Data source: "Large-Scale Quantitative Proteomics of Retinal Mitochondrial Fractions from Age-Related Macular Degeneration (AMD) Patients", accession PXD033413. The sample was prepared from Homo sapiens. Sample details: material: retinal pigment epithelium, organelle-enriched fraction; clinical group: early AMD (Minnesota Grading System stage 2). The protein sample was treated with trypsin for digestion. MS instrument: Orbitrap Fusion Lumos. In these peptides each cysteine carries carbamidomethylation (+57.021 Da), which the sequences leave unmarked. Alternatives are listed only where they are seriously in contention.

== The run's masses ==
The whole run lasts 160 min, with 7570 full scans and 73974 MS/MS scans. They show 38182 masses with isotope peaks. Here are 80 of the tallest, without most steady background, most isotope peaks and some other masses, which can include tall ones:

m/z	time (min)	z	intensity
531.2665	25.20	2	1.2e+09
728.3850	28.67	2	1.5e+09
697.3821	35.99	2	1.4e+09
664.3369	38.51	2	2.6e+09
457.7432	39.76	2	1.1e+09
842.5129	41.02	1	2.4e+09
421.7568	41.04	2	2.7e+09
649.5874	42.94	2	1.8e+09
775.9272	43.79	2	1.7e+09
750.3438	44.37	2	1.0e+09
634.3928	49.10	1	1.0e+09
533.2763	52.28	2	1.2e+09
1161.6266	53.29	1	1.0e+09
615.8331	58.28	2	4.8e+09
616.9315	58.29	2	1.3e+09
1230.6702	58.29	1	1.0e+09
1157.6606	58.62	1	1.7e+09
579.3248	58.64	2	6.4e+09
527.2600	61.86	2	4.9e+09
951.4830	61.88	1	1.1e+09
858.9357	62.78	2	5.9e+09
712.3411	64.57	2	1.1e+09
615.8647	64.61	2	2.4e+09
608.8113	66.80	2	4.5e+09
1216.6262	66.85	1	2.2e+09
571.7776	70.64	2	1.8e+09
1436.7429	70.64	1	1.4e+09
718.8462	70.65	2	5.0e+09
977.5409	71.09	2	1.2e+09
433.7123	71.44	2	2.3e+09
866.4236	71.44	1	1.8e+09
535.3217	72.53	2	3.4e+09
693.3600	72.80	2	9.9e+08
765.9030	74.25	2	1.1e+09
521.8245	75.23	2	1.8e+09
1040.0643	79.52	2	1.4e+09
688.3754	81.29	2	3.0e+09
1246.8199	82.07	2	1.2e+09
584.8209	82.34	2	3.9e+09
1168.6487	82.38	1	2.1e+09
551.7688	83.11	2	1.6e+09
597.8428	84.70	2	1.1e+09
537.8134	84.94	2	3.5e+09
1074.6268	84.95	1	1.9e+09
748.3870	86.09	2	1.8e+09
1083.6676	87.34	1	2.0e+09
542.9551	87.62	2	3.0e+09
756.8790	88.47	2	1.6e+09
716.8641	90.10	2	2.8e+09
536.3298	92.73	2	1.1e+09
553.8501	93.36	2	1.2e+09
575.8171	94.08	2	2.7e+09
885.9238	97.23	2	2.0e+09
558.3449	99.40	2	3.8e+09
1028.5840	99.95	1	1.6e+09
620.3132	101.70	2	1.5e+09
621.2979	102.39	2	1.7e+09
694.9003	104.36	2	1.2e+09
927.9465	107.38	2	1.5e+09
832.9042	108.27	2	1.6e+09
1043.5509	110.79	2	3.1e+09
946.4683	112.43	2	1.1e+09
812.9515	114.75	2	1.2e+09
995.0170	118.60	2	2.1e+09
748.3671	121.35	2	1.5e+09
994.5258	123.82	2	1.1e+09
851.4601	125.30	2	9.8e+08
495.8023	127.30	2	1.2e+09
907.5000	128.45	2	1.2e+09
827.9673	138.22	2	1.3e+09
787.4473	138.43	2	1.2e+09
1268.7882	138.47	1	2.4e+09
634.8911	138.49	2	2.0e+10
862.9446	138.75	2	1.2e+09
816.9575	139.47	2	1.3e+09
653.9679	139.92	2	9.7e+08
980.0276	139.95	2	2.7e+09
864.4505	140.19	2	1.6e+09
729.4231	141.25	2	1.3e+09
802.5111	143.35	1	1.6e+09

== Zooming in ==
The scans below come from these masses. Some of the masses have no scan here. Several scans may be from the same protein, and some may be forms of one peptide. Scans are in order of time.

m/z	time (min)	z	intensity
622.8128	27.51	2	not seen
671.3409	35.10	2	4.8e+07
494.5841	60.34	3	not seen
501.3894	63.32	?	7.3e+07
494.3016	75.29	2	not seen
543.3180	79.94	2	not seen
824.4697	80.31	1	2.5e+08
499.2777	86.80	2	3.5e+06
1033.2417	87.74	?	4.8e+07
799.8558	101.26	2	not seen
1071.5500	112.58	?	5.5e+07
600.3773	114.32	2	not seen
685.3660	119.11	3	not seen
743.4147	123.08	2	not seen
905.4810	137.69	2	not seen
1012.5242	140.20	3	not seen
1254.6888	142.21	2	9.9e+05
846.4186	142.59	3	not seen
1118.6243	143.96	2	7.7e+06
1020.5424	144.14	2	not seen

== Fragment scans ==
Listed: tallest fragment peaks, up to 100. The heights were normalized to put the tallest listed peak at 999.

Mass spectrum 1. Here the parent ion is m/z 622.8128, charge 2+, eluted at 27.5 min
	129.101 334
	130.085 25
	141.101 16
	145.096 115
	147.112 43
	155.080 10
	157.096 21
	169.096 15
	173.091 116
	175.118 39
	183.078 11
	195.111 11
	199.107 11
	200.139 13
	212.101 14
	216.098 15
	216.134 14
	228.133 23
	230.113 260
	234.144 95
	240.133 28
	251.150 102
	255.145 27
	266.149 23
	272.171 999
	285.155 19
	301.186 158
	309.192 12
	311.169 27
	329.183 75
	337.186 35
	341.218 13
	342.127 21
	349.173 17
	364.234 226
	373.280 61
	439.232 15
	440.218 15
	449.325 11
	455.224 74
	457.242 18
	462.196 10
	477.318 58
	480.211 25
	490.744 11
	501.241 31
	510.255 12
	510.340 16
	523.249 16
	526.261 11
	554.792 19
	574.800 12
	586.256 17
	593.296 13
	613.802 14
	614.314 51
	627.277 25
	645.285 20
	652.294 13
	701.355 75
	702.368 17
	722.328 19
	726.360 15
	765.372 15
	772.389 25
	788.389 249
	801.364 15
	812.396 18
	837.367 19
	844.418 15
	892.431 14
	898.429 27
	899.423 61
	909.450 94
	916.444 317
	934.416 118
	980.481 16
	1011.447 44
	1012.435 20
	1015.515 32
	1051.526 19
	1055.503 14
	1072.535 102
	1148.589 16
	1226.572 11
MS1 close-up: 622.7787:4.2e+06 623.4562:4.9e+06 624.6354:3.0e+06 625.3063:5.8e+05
First choice: TAGVQSSLNDPR
Confidence: 99%
Runners-up: nothing close
Fragment matches: 129.10 (int GV-CO), 145.10 (a2+), 155.08 (b2-H2O+), 157.10 (int GV), 173.09 (b2+), 175.12 (y1+), 200.14 (int VQ-CO), 212.10 (b3-H2O+), 216.10 (int QS), 228.13 (int VQ), 230.11 (b3+), 255.15 (y2-NH3+), 272.17 (y2+), 285.16 (int GVQ), 301.19 (a4+), 311.17 (b4-H2O+), 329.18 (b4+), 439.23 (b5-H2O+), 457.24 (b5+), 501.24 (y4+), 526.26 (b6-H2O+), 613.80 (p-H2O++), 701.36 (y6+), 788.39 (y7+), 898.43 (y8-H2O+), 899.42 (y8-NH3+), 916.44 (y8+), 1015.52 (y9+), 1055.50 (y10-NH3+), 1072.54 (y10+)

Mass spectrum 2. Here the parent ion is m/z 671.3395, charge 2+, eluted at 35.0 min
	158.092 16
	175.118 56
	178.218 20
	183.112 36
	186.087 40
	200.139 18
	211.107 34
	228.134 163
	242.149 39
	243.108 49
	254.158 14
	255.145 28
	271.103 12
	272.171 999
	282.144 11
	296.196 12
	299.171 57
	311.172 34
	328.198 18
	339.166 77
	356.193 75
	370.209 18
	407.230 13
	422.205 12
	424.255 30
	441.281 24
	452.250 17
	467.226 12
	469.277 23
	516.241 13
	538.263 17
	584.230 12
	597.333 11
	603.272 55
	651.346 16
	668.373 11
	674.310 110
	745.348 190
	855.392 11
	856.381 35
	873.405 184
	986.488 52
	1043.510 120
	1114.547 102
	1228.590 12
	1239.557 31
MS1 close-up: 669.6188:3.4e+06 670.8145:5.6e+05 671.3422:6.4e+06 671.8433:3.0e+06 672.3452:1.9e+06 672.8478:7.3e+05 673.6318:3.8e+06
First choice: LNAGLQAASEDPR
Confidence: 99%
Runners-up: nothing close
Fragment matches: 158.09 (y1-NH3+), 175.12 (y1+), 186.09 (int NA), 200.14 (a2+), 211.11 (b2-NH3+), 228.13 (b2+), 242.15 (int LQ), 243.11 (int NAG), 255.15 (y2-NH3+), 272.17 (y2+), 282.14 (b3-NH3+), 299.17 (b3+), 328.20 (a4+), 339.17 (b4-NH3+), 356.19 (b4+), 370.21 (int AGLQ), 441.28 (a5+), 452.25 (b5-NH3+), 469.28 (b5+), 516.24 (y4+), 597.33 (b6+), 603.27 (y5+), 651.35 (b7-NH3+), 668.37 (b7+), 674.31 (y6+), 745.35 (y7+), 855.39 (y8-H2O+), 856.38 (y8-NH3+), 873.41 (y8+), 986.49 (y9+), 1043.51 (y10+), 1114.55 (y11+), 1228.59 (y12+)

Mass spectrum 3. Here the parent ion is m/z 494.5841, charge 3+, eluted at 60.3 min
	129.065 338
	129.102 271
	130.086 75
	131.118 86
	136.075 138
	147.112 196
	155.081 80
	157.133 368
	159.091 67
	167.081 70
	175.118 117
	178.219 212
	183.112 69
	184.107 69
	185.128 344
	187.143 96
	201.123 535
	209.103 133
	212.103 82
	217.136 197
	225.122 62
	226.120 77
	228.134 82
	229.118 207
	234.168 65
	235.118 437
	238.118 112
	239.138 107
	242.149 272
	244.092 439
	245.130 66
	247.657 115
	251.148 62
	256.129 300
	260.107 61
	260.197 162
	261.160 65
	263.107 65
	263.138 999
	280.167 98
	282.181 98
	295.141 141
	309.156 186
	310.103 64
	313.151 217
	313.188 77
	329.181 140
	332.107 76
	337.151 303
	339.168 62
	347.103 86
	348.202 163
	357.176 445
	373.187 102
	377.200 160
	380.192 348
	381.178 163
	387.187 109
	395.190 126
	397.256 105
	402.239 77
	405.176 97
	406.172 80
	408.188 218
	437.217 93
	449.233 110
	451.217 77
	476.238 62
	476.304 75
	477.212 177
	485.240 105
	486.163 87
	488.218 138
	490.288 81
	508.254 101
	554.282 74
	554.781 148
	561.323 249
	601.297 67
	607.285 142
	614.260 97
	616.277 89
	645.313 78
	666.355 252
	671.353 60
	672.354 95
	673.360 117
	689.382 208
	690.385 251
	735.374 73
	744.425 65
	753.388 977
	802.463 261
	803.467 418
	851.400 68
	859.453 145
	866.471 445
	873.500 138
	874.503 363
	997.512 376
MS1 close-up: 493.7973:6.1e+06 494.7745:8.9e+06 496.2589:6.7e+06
First choice: GADLQMLSGDPHLK
Confidence: 99%
Runners-up: nothing close
Fragment matches: 129.07 (b2+), 129.10 (y1-H2O+), 130.09 (y1-NH3+), 147.11 (y1+), 244.09 (b3+), 247.66 (y4++), 260.20 (y2+), 329.18 (a4+), 339.17 (b4-H2O+), 348.20 (int PHL), 357.18 (b4+), 373.19 (int LQM), 377.20 (y7++), 397.26 (y3+), 485.24 (b5+), 488.22 (int DLQM), 554.28 (y10-H2O++), 554.78 (y10-NH3++), 616.28 (b6+), 666.36 (y6+), 735.37 (y7-H2O+), 753.39 (y7+), 866.47 (y8+), 997.51 (y9+)

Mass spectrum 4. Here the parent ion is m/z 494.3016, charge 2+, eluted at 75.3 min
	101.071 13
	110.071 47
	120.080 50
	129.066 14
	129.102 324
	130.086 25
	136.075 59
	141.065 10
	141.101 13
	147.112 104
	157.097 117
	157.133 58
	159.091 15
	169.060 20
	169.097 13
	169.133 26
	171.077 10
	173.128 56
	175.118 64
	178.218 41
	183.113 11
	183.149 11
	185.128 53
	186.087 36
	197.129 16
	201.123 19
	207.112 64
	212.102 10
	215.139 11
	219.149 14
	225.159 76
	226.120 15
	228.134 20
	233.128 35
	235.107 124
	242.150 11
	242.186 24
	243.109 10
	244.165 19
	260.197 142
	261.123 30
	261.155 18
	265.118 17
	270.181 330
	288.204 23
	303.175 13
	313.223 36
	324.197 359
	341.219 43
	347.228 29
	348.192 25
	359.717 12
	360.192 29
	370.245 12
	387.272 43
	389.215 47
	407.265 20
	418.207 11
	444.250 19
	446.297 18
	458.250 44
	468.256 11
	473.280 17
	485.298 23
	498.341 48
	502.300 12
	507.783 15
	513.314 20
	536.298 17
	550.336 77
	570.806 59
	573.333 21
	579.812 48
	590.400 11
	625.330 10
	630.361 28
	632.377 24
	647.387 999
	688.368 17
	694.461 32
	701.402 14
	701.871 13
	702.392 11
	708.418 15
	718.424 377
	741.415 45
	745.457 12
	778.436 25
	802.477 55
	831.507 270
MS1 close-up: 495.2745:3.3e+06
First choice: GVLAPYVLR
Confidence: 99%
Runners-up: nothing close
Fragment matches: 129.10 (a2+), 136.08 (immonium Y), 141.10 (int AP-CO), 157.10 (b2+), 157.13 (int LA-CO), 169.10 (int AP), 175.12 (y1+), 185.13 (int LA), 233.13 (int PY-CO), 242.19 (a3+), 261.12 (int PY), 270.18 (b3+), 288.20 (y2+), 313.22 (a4+), 324.20 (y5++), 341.22 (b4+), 359.72 (y6++), 360.19 (int PYV), 370.25 (y3-NH3+), 387.27 (y3+), 485.30 (p-H2O++), 550.34 (y4+), 630.36 (y5-NH3+), 647.39 (y5+), 701.40 (y6-NH3+), 718.42 (y6+), 831.51 (y7+)

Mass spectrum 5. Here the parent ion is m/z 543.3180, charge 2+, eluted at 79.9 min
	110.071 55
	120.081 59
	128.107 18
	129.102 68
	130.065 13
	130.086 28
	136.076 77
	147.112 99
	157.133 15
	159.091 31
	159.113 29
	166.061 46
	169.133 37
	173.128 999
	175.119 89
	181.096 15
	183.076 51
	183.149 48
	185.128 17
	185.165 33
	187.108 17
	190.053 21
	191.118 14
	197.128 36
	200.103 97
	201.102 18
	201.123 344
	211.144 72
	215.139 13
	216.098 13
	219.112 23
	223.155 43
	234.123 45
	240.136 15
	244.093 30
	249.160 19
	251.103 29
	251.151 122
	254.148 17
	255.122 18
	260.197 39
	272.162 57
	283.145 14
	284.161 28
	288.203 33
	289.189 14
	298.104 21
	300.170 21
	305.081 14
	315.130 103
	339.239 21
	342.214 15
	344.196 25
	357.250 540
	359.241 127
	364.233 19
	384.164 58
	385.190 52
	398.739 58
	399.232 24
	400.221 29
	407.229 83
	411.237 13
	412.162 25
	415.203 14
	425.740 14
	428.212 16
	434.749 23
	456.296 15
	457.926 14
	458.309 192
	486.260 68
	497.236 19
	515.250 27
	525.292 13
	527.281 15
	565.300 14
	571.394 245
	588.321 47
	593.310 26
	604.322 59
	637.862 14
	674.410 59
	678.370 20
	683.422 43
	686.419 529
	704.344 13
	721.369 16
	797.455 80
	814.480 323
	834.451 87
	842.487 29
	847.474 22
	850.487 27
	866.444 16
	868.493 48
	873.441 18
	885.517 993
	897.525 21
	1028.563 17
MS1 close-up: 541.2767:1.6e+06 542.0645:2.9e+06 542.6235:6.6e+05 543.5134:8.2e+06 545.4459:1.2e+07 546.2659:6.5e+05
First choice: SIAQDIVALR
Confidence: 99%
Runners-up: nothing close
Fragment matches: 157.13 (int IA-CO), 173.13 (a2+), 175.12 (y1+), 185.13 (int IA), 200.10 (int AQ), 201.12 (b2+), 216.10 (int QD-CO), 244.09 (int QD), 254.15 (b3-H2O+), 272.16 (b3+), 288.20 (y2+), 315.13 (int AQD), 342.21 (y3-NH3+), 359.24 (y3+), 398.74 (y7-H2O++), 399.23 (y7-NH3++), 400.22 (b4+), 428.21 (int IAQD), 434.75 (y8-NH3++), 458.31 (y4+), 497.24 (b5-H2O+), 515.25 (b5+), 571.39 (y5+), 686.42 (y6+), 797.46 (y7-NH3+), 814.48 (y7+), 868.49 (y8-NH3+), 885.52 (y8+)

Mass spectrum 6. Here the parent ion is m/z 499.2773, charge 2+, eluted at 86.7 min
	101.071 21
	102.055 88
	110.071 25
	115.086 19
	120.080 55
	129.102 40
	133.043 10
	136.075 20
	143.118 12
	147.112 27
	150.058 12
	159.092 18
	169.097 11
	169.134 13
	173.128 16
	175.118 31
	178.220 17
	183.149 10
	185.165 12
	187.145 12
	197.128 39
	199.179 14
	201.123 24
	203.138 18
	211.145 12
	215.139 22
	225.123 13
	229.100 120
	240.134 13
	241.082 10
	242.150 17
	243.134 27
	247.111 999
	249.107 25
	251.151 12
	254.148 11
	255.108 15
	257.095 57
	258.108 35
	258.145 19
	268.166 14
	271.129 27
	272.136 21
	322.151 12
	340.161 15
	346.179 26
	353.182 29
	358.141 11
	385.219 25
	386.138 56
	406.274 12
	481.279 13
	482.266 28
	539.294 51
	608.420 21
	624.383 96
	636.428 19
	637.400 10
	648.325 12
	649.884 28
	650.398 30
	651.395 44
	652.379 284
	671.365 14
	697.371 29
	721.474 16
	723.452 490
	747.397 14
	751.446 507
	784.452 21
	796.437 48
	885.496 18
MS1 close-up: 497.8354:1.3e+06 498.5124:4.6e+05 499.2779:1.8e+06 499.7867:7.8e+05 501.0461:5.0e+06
First choice: DRIPGIVPM
Confidence: 99%
Runners-up: nothing close
Fragment matches: 150.06 (y1+), 169.13 (int VP-CO), 183.15 (int IP-CO), 197.13 (int VP), 211.15 (int IP), 229.10 (y2-H2O+), 247.11 (y2+), 255.11 (b2-NH3+), 268.17 (int IPG), 272.14 (b2+), 346.18 (y3+), 385.22 (b3+), 539.29 (b5+), 624.38 (a6+), 652.38 (b6+), 723.45 (a7+), 751.45 (b7+)

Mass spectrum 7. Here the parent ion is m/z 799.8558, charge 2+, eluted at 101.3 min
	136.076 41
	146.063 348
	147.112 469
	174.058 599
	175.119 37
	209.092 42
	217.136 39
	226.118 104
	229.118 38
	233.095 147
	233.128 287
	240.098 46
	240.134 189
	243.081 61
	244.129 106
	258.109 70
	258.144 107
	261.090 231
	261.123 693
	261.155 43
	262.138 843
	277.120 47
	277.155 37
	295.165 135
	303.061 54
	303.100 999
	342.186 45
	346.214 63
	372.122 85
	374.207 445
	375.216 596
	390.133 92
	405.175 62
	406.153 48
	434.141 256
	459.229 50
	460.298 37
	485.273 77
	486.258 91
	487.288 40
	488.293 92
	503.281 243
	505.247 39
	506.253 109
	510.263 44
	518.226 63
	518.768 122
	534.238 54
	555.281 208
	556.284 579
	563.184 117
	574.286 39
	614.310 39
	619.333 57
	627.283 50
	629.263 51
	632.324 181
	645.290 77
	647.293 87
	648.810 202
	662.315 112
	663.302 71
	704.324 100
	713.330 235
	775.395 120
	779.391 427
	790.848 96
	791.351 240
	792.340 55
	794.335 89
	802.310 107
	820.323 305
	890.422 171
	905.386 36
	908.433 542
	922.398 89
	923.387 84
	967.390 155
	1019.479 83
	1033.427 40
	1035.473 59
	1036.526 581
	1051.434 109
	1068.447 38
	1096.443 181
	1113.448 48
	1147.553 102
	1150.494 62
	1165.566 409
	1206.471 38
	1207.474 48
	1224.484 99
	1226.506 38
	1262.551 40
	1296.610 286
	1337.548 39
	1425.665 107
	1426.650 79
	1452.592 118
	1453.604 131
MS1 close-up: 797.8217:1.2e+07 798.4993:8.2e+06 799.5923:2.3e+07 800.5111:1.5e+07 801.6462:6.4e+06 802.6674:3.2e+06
First choice: [Acetyl]-MEMEKEFEQIDK
Confidence: 99%
Runners-up: nothing close
Fragment matches: 146.06 (a1+), 147.11 (y1+), 174.06 (b1+), 229.12 (int ID), 233.10 (int EM-CO), 240.10 (int EQ-H2O), 240.13 (int EK-H2O), 243.08 (int EM-H2O), 244.13 (y2-H2O+), 258.11 (int EQ), 258.14 (int EK), 261.09 (int EM), 262.14 (y2+), 277.12 (int EF), 303.10 (b2+), 372.12 (int EME-H2O), 390.13 (int EME), 405.18 (int FEQ), 434.14 (b3+), 485.27 (y4-H2O+), 486.26 (y4-NH3+), 503.28 (y4+), 518.23 (int EMEK), 518.77 (y8++), 563.18 (b4+), 574.29 (y9-H2O++), 614.31 (y5-H2O+), 632.32 (y5+), 648.81 (y10++), 704.32 (y11-H2O++), 713.33 (y11++), 779.39 (y6+), 790.85 (p-H2O++), 791.35 (p-NH3++), 802.31 (b6-H2O+), 820.32 (b6+), 890.42 (y7-H2O+), 908.43 (y7+), 967.39 (b7+), 1036.53 (y8+), 1147.55 (y9-H2O+), 1165.57 (y9+), 1206.47 (b9-H2O+), 1207.47 (b9-NH3+), 1224.48 (b9+), 1296.61 (y10+), 1425.67 (y11+), 1452.59 (b11+), 1453.60 (b11+ 13C)

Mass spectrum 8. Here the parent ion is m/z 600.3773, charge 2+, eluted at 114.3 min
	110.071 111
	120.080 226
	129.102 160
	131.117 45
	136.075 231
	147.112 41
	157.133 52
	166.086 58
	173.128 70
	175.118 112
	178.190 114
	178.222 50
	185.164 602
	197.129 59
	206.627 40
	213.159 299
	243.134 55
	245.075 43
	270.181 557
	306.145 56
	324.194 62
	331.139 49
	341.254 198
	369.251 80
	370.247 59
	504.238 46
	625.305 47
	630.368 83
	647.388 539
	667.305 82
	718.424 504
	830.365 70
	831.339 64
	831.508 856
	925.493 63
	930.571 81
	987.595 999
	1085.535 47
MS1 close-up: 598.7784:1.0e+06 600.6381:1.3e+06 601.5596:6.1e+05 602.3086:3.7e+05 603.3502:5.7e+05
Against scan 4, this peptide measures about 212.15 Da heavier. Recurring here: that scan's y1+, y5+, y5++, y6+ and y7+. Shifted by that mass: scan 4's b2+ to 369.25 (b4+ here).
First choice: VLGVLAPYVLR
Confidence: 99%
Runners-up: nothing close
Fragment matches: 136.08 (immonium Y), 175.12 (y1+), 185.16 (a2+), 213.16 (b2+), 270.18 (b3+), 324.19 (y5++), 341.25 (a4+), 369.25 (b4+), 370.25 (y3-NH3+), 647.39 (y5+), 718.42 (y6+), 831.51 (y7+), 930.57 (y8+), 987.60 (y9+)

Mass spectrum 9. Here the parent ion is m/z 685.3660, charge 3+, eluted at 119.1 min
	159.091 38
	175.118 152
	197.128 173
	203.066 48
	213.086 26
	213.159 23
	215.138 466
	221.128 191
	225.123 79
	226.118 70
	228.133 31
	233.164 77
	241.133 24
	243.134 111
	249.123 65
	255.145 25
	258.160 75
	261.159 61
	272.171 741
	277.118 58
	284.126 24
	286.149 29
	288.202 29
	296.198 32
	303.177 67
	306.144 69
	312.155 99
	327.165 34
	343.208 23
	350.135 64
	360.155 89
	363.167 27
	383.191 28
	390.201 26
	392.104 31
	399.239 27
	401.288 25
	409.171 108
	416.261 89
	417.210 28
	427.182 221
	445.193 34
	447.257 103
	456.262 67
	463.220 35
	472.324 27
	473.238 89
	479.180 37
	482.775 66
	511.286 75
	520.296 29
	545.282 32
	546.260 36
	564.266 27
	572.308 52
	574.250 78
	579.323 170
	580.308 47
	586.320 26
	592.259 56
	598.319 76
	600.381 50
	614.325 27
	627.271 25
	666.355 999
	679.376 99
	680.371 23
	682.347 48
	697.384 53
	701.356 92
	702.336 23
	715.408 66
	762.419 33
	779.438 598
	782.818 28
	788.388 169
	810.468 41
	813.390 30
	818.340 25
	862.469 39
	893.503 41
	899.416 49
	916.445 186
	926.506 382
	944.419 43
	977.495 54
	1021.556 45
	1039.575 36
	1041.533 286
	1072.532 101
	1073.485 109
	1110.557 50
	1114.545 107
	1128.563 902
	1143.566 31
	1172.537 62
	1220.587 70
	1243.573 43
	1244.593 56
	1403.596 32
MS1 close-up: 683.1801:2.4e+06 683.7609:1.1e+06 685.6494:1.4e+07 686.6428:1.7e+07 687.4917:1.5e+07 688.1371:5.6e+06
Against scan 1, the neutral mass is about 809.47 Da heavier. Shared peaks include scan 1's y1+, y2+, y6+, y7+, y8+ and y10+. Shifted by that mass: that scan's b3+ to 1039.58 (b11+ here).
First choice: PQTLASVLTAGVQSSLNDPR
Confidence: 99%
Runners-up: nothing close
Fragment matches: 175.12 (y1+), 226.12 (b2+), 228.13 (int AGV), 255.15 (y2-NH3+), 272.17 (y2+), 327.17 (b3+), 511.29 (b5+), 580.31 (b6-H2O+), 598.32 (b6+), 614.33 (y5+), 697.38 (b7+), 701.36 (y6+), 788.39 (y7+), 810.47 (b8+), 893.50 (b9-H2O+), 899.42 (y8-NH3+), 916.45 (y8+), 1021.56 (b11-H2O+), 1039.58 (b11+), 1072.53 (y10+), 1143.57 (y11+)

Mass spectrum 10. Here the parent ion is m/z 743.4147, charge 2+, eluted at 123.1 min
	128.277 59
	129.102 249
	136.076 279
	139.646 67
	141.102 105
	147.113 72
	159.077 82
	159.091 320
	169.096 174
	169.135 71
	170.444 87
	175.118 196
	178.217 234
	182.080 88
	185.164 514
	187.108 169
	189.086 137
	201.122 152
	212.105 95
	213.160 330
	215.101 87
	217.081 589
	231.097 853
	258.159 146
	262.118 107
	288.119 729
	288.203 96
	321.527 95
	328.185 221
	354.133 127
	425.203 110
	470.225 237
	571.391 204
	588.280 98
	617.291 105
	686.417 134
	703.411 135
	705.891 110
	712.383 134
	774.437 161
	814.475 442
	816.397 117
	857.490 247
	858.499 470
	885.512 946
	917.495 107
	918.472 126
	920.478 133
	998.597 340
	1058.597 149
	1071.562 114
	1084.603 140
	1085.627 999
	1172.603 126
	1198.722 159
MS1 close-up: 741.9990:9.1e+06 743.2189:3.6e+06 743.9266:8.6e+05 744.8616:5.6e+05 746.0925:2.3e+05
Compared with scan 5, this peptide measures about 400.19 Da heavier. Recurring here: scan 5's y1+, y2+, y5+, y6+, y7+ and y8+.
First choice: SEALSIAQDIVALR
Confidence: 99%
Runners-up: nothing close
Fragment matches: 175.12 (y1+), 185.16 (int IV-CO), 189.09 (a2+), 201.12 (int LS), 213.16 (int IV), 217.08 (b2+), 288.12 (b3+), 288.20 (y2+), 328.19 (int DIV), 470.23 (b5-H2O+), 571.39 (y5+), 686.42 (y6+), 814.48 (y7+), 885.51 (y8+), 998.60 (y9+), 1085.63 (y10+), 1198.72 (y11+)

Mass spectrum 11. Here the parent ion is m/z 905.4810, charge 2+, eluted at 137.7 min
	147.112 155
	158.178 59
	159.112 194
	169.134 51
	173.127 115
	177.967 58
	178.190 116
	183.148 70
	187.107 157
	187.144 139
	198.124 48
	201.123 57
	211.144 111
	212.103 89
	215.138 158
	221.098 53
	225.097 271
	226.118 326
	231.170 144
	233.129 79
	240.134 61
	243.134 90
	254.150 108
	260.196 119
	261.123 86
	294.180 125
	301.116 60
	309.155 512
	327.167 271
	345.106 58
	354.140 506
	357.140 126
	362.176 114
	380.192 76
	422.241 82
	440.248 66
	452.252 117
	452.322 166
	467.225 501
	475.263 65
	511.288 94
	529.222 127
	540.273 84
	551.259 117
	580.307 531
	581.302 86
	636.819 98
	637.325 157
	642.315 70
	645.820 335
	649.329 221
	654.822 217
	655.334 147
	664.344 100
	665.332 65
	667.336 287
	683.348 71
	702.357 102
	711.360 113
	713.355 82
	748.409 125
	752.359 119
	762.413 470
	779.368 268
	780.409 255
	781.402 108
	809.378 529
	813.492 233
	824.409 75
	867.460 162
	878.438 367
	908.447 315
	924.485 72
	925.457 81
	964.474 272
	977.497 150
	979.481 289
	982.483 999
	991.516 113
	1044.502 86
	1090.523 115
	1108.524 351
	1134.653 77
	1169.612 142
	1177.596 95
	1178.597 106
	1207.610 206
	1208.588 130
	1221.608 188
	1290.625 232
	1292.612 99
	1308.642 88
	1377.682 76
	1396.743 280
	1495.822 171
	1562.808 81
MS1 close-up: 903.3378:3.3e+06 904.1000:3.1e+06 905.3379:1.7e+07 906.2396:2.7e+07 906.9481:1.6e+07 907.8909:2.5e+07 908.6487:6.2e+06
First choice: SHEILSISDPQTLASVL
Confidence: 99%
Runners-up: nothing close
Fragment matches: 225.10 (b2+), 231.17 (y2+), 309.16 (int PQT-H2O), 327.17 (int PQT), 354.14 (b3+), 380.19 (int HEI), 440.25 (int PQTL), 467.23 (b4+), 511.29 (int PQTLA), 540.27 (b10++), 580.31 (b5+), 645.82 (b12-H2O++), 649.33 (b6-H2O+), 654.82 (b12++), 667.34 (b6+), 702.36 (b13-H2O++), 711.36 (b13++), 762.41 (b7-H2O+), 781.40 (b15-H2O++), 867.46 (b8+), 964.47 (b9-H2O+), 982.48 (b9+), 1207.61 (b11+), 1290.63 (b12-H2O+), 1308.64 (b12+)

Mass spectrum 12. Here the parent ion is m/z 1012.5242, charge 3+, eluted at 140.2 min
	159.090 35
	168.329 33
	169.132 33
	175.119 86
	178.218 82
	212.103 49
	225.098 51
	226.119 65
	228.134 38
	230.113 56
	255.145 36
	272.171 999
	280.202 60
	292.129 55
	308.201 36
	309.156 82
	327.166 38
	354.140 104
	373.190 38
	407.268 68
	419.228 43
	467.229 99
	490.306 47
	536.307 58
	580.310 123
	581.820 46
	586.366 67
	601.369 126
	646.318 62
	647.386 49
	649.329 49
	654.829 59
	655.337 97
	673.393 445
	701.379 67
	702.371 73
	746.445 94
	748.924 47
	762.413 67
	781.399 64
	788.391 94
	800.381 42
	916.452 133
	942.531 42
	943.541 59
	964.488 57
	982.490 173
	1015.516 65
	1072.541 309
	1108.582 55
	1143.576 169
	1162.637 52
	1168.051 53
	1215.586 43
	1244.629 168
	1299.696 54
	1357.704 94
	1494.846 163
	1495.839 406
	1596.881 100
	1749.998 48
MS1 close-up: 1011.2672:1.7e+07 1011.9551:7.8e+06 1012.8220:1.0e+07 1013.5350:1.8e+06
Against scan 9, the neutral mass is about 981.47 Da heavier. Recurring here: scan 9's y1+, y2+, y7+, y8+, y10+ and y11+.
First choice: SHEILSISDPQTLASVLTAGVQSSLNDPR
Confidence: 99%
Runners-up: nothing close
Fragment matches: 175.12 (y1+), 212.10 (int QT-H2O), 225.10 (b2+), 226.12 (int PQ), 228.13 (int VQ), 230.11 (int QT), 255.15 (y2-NH3+), 272.17 (y2+), 309.16 (int PQT-H2O), 327.17 (int PQT), 354.14 (b3+), 467.23 (b4+), 580.31 (b5+), 646.32 (b12-NH3++), 649.33 (b6-H2O+), 654.83 (b12++), 702.37 (b13-H2O++), 762.41 (b7-H2O+), 781.40 (b15-H2O++), 788.39 (y7+), 916.45 (y8+), 964.49 (b9-H2O+), 982.49 (b9+), 1015.52 (y9+), 1072.54 (y10+), 1143.58 (y11+), 1244.63 (y12+), 1357.70 (y13+)

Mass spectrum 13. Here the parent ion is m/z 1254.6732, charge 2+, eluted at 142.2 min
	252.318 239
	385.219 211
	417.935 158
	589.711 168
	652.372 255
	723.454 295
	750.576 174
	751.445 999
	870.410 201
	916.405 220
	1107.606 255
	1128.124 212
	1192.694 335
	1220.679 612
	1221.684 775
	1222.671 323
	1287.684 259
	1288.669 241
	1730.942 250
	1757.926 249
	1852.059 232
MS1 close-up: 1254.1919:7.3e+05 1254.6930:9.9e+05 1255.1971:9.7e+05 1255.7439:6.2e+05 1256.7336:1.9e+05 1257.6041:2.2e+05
First choice: unidentified

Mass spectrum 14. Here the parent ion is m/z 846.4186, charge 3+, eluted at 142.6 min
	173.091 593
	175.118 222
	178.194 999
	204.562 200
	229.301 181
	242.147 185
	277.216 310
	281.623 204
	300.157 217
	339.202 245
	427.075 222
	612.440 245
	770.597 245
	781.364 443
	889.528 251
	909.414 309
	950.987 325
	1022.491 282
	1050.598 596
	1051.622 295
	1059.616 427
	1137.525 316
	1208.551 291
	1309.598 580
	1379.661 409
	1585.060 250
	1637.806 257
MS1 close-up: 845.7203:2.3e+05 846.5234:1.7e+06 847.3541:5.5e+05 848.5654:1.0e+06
First choice: TAVDLESLASQLTADLQEVSGD[Dehydrated]HR
Confidence: 25%
Runners-up: TAVDLESLASQLTADLQEVS[Dehydrated]GDHR (5%)
Positional isomers that this scan does not fully resolve.
Fragment matches (top candidate): 173.09 (b2+), 175.12 (y1+), 300.16 (int ADL), 781.36 (y7+), 909.41 (y8+), 1022.49 (y9+), 1137.53 (y10+), 1208.55 (y11+), 1309.60 (y12+), 1637.81 (y15+)

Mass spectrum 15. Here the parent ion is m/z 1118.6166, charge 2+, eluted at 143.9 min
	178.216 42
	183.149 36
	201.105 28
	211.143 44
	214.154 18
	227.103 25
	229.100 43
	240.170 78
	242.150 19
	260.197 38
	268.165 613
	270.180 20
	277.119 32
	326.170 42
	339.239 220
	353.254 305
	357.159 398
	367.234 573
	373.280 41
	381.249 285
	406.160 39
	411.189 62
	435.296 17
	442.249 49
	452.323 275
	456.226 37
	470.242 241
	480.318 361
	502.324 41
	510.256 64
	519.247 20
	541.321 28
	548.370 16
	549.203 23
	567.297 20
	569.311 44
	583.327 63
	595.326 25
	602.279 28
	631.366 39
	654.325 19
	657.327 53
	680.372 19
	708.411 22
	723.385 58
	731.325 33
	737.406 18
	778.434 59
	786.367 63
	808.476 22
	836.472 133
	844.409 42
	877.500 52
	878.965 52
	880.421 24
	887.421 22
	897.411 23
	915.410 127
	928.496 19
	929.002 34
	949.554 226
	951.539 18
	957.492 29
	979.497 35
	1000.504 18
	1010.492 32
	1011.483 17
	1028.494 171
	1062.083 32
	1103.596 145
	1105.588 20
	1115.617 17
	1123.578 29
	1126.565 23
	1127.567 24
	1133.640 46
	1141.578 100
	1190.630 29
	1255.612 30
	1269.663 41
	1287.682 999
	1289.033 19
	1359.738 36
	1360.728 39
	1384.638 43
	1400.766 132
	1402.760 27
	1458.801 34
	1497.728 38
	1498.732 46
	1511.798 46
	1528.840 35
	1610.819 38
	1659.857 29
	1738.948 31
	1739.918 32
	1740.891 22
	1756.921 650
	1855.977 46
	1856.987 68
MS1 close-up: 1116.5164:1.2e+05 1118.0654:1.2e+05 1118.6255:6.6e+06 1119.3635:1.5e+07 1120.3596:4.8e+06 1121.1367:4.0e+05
First choice: IPGIVPMQIPSPEVFEELIK
Confidence: 99%
Runners-up: nothing close
Fragment matches: 183.15 (a2+), 201.11 (int PM-CO), 211.14 (b2+), 214.15 (int QI-CO), 227.10 (int PE), 229.10 (int PM), 240.17 (a3+), 242.15 (int QI), 260.20 (y2+), 268.17 (b3+), 270.18 (int GIV), 277.12 (int FE), 326.17 (int PEV), 353.25 (a4+), 357.16 (int PMQ), 367.23 (int PGIV), 373.28 (y3+), 381.25 (b4+), 406.16 (int FEE), 411.19 (int PSPE), 452.32 (a5+), 456.23 (int VPMQ), 470.24 (int PMQI), 480.32 (b5+), 502.32 (y4+), 510.26 (int PSPEV), 519.25 (int FEEL), 567.30 (int PMQIP), 595.33 (int PGIVPM), 602.28 (int PEVFE), 631.37 (y5+), 654.33 (int PMQIPS), 657.33 (int PSPEVF), 708.41 (b7+), 731.33 (int PEVFEE), 778.43 (y6+), 808.48 (a8+), 836.47 (b8+), 877.50 (y7+), 878.97 (y15++), 928.50 (y16++), 929.00 (y16++ 13C), 949.55 (b9+), 1062.08 (y19++), 1103.60 (y9+), 1133.64 (b11+), 1190.63 (y10+), 1269.66 (y11-H2O+), 1287.68 (y11+), 1359.74 (b13+), 1400.77 (y12+), 1458.80 (b14+), 1511.80 (y13-NH3+), 1659.86 (y14+), 1756.92 (y15+), 1855.98 (y16+), 1856.99 (y16+ 13C)

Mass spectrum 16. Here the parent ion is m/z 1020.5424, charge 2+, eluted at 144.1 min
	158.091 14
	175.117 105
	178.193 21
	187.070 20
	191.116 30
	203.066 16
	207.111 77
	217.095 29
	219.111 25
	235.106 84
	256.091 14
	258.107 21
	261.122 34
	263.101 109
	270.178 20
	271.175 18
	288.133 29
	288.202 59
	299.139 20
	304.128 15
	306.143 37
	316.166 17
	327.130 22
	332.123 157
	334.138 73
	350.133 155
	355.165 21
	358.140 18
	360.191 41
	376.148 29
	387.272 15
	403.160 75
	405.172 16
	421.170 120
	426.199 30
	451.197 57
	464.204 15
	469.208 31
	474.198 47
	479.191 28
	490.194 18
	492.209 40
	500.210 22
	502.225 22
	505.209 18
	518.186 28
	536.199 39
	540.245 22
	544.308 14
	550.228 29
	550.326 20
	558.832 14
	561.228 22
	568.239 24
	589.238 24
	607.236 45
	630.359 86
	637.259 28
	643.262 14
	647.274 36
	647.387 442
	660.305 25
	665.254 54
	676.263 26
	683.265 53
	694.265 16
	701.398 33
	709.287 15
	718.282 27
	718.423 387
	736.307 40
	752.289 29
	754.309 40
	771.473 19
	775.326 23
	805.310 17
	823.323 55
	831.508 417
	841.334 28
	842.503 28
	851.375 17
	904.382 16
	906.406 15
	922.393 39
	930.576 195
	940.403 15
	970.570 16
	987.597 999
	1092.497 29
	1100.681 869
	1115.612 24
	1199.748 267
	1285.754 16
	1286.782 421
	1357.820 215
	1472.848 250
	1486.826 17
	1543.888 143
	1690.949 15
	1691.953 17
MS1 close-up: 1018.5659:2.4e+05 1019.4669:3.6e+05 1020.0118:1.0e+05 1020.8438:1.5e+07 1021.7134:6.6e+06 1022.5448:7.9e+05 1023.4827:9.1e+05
Compared with scan 8, the neutral mass is about 840.33 Da heavier. Recurring here: scan 8's y1+, y5+, y6+, y7+, y8+ and y9+.
First choice: FDSFADASVLGVLAPYVLR
Confidence: 99%
Runners-up: nothing close
Fragment matches: 158.09 (y1-NH3+), 175.12 (y1+), 187.07 (int AD), 191.12 (int FA-CO), 203.07 (int DS), 219.11 (int FA), 235.11 (a2+), 258.11 (int ADA), 261.12 (int PY), 263.10 (b2+), 271.18 (y2-NH3+), 288.13 (int SFA-H2O), 288.20 (y2+), 306.14 (int SFA), 332.12 (b3-H2O+), 334.14 (int FAD), 350.13 (b3+), 360.19 (int PYV), 387.27 (y3+), 421.17 (int DSFA), 479.19 (b4-H2O+), 540.25 (a5+), 550.23 (b5-H2O+), 568.24 (b5+), 630.36 (y5-NH3+), 647.39 (y5+), 665.25 (b6-H2O+), 683.27 (b6+), 701.40 (y6-NH3+), 718.42 (y6+), 754.31 (b7+), 823.32 (b8-H2O+), 831.51 (y7+), 841.33 (b8+), 922.39 (b9-H2O+), 930.58 (y8+), 940.40 (b9+), 970.57 (y9-NH3+), 987.60 (y9+), 1092.50 (b11-H2O+), 1100.68 (y10+), 1199.75 (y11+), 1286.78 (y12+), 1357.82 (y13+), 1472.85 (y14+), 1543.89 (y15+), 1690.95 (y16+), 1691.95 (y16+ 13C)

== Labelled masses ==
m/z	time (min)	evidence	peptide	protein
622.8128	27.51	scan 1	TAGVQSSLNDPR	RBP3
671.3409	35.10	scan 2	LNAGLQAASEDPR	RBP3
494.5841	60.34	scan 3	GADLQMLSGDPHLK	RBP3
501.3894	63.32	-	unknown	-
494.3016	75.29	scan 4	GVLAPYVLR	RBP3
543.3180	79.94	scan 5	SIAQDIVALR	RBP3
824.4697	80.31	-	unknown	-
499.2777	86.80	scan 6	DRIPGIVPM	RBP3
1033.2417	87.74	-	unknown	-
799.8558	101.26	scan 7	[Acetyl]-MEMEKEFEQIDK	PTPN1
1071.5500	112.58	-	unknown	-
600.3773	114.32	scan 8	VLGVLAPYVLR	RBP3
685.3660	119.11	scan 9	PQTLASVLTAGVQSSLNDPR	RBP3
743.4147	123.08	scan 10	SEALSIAQDIVALR	RBP3
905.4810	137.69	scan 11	SHEILSISDPQTLASVL	RBP3
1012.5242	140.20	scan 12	SHEILSISDPQTLASVLTAGVQSSLNDPR	RBP3
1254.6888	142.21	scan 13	unknown	-
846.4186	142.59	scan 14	TAVDLESLASQLTADLQEVSGD[Dehydrated]HR (only a guess)	RBP3, if the peptide is right
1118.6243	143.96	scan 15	IPGIVPMQIPSPEVFEELIK	RBP3
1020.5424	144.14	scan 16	FDSFADASVLGVLAPYVLR	RBP3

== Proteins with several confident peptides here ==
- Scans 1, 2, 3, 4, 5, 6, 8, 9, 10, 11, 12, 15 and 16: 13 peptides of Retinol-binding protein 3 (RBP3, P10745). These scans cover residues 58-86, 372-384, 444-462, 921-934, 986-999 and 1009-1030 of its 1247 residues. Scan 14 may belong here too.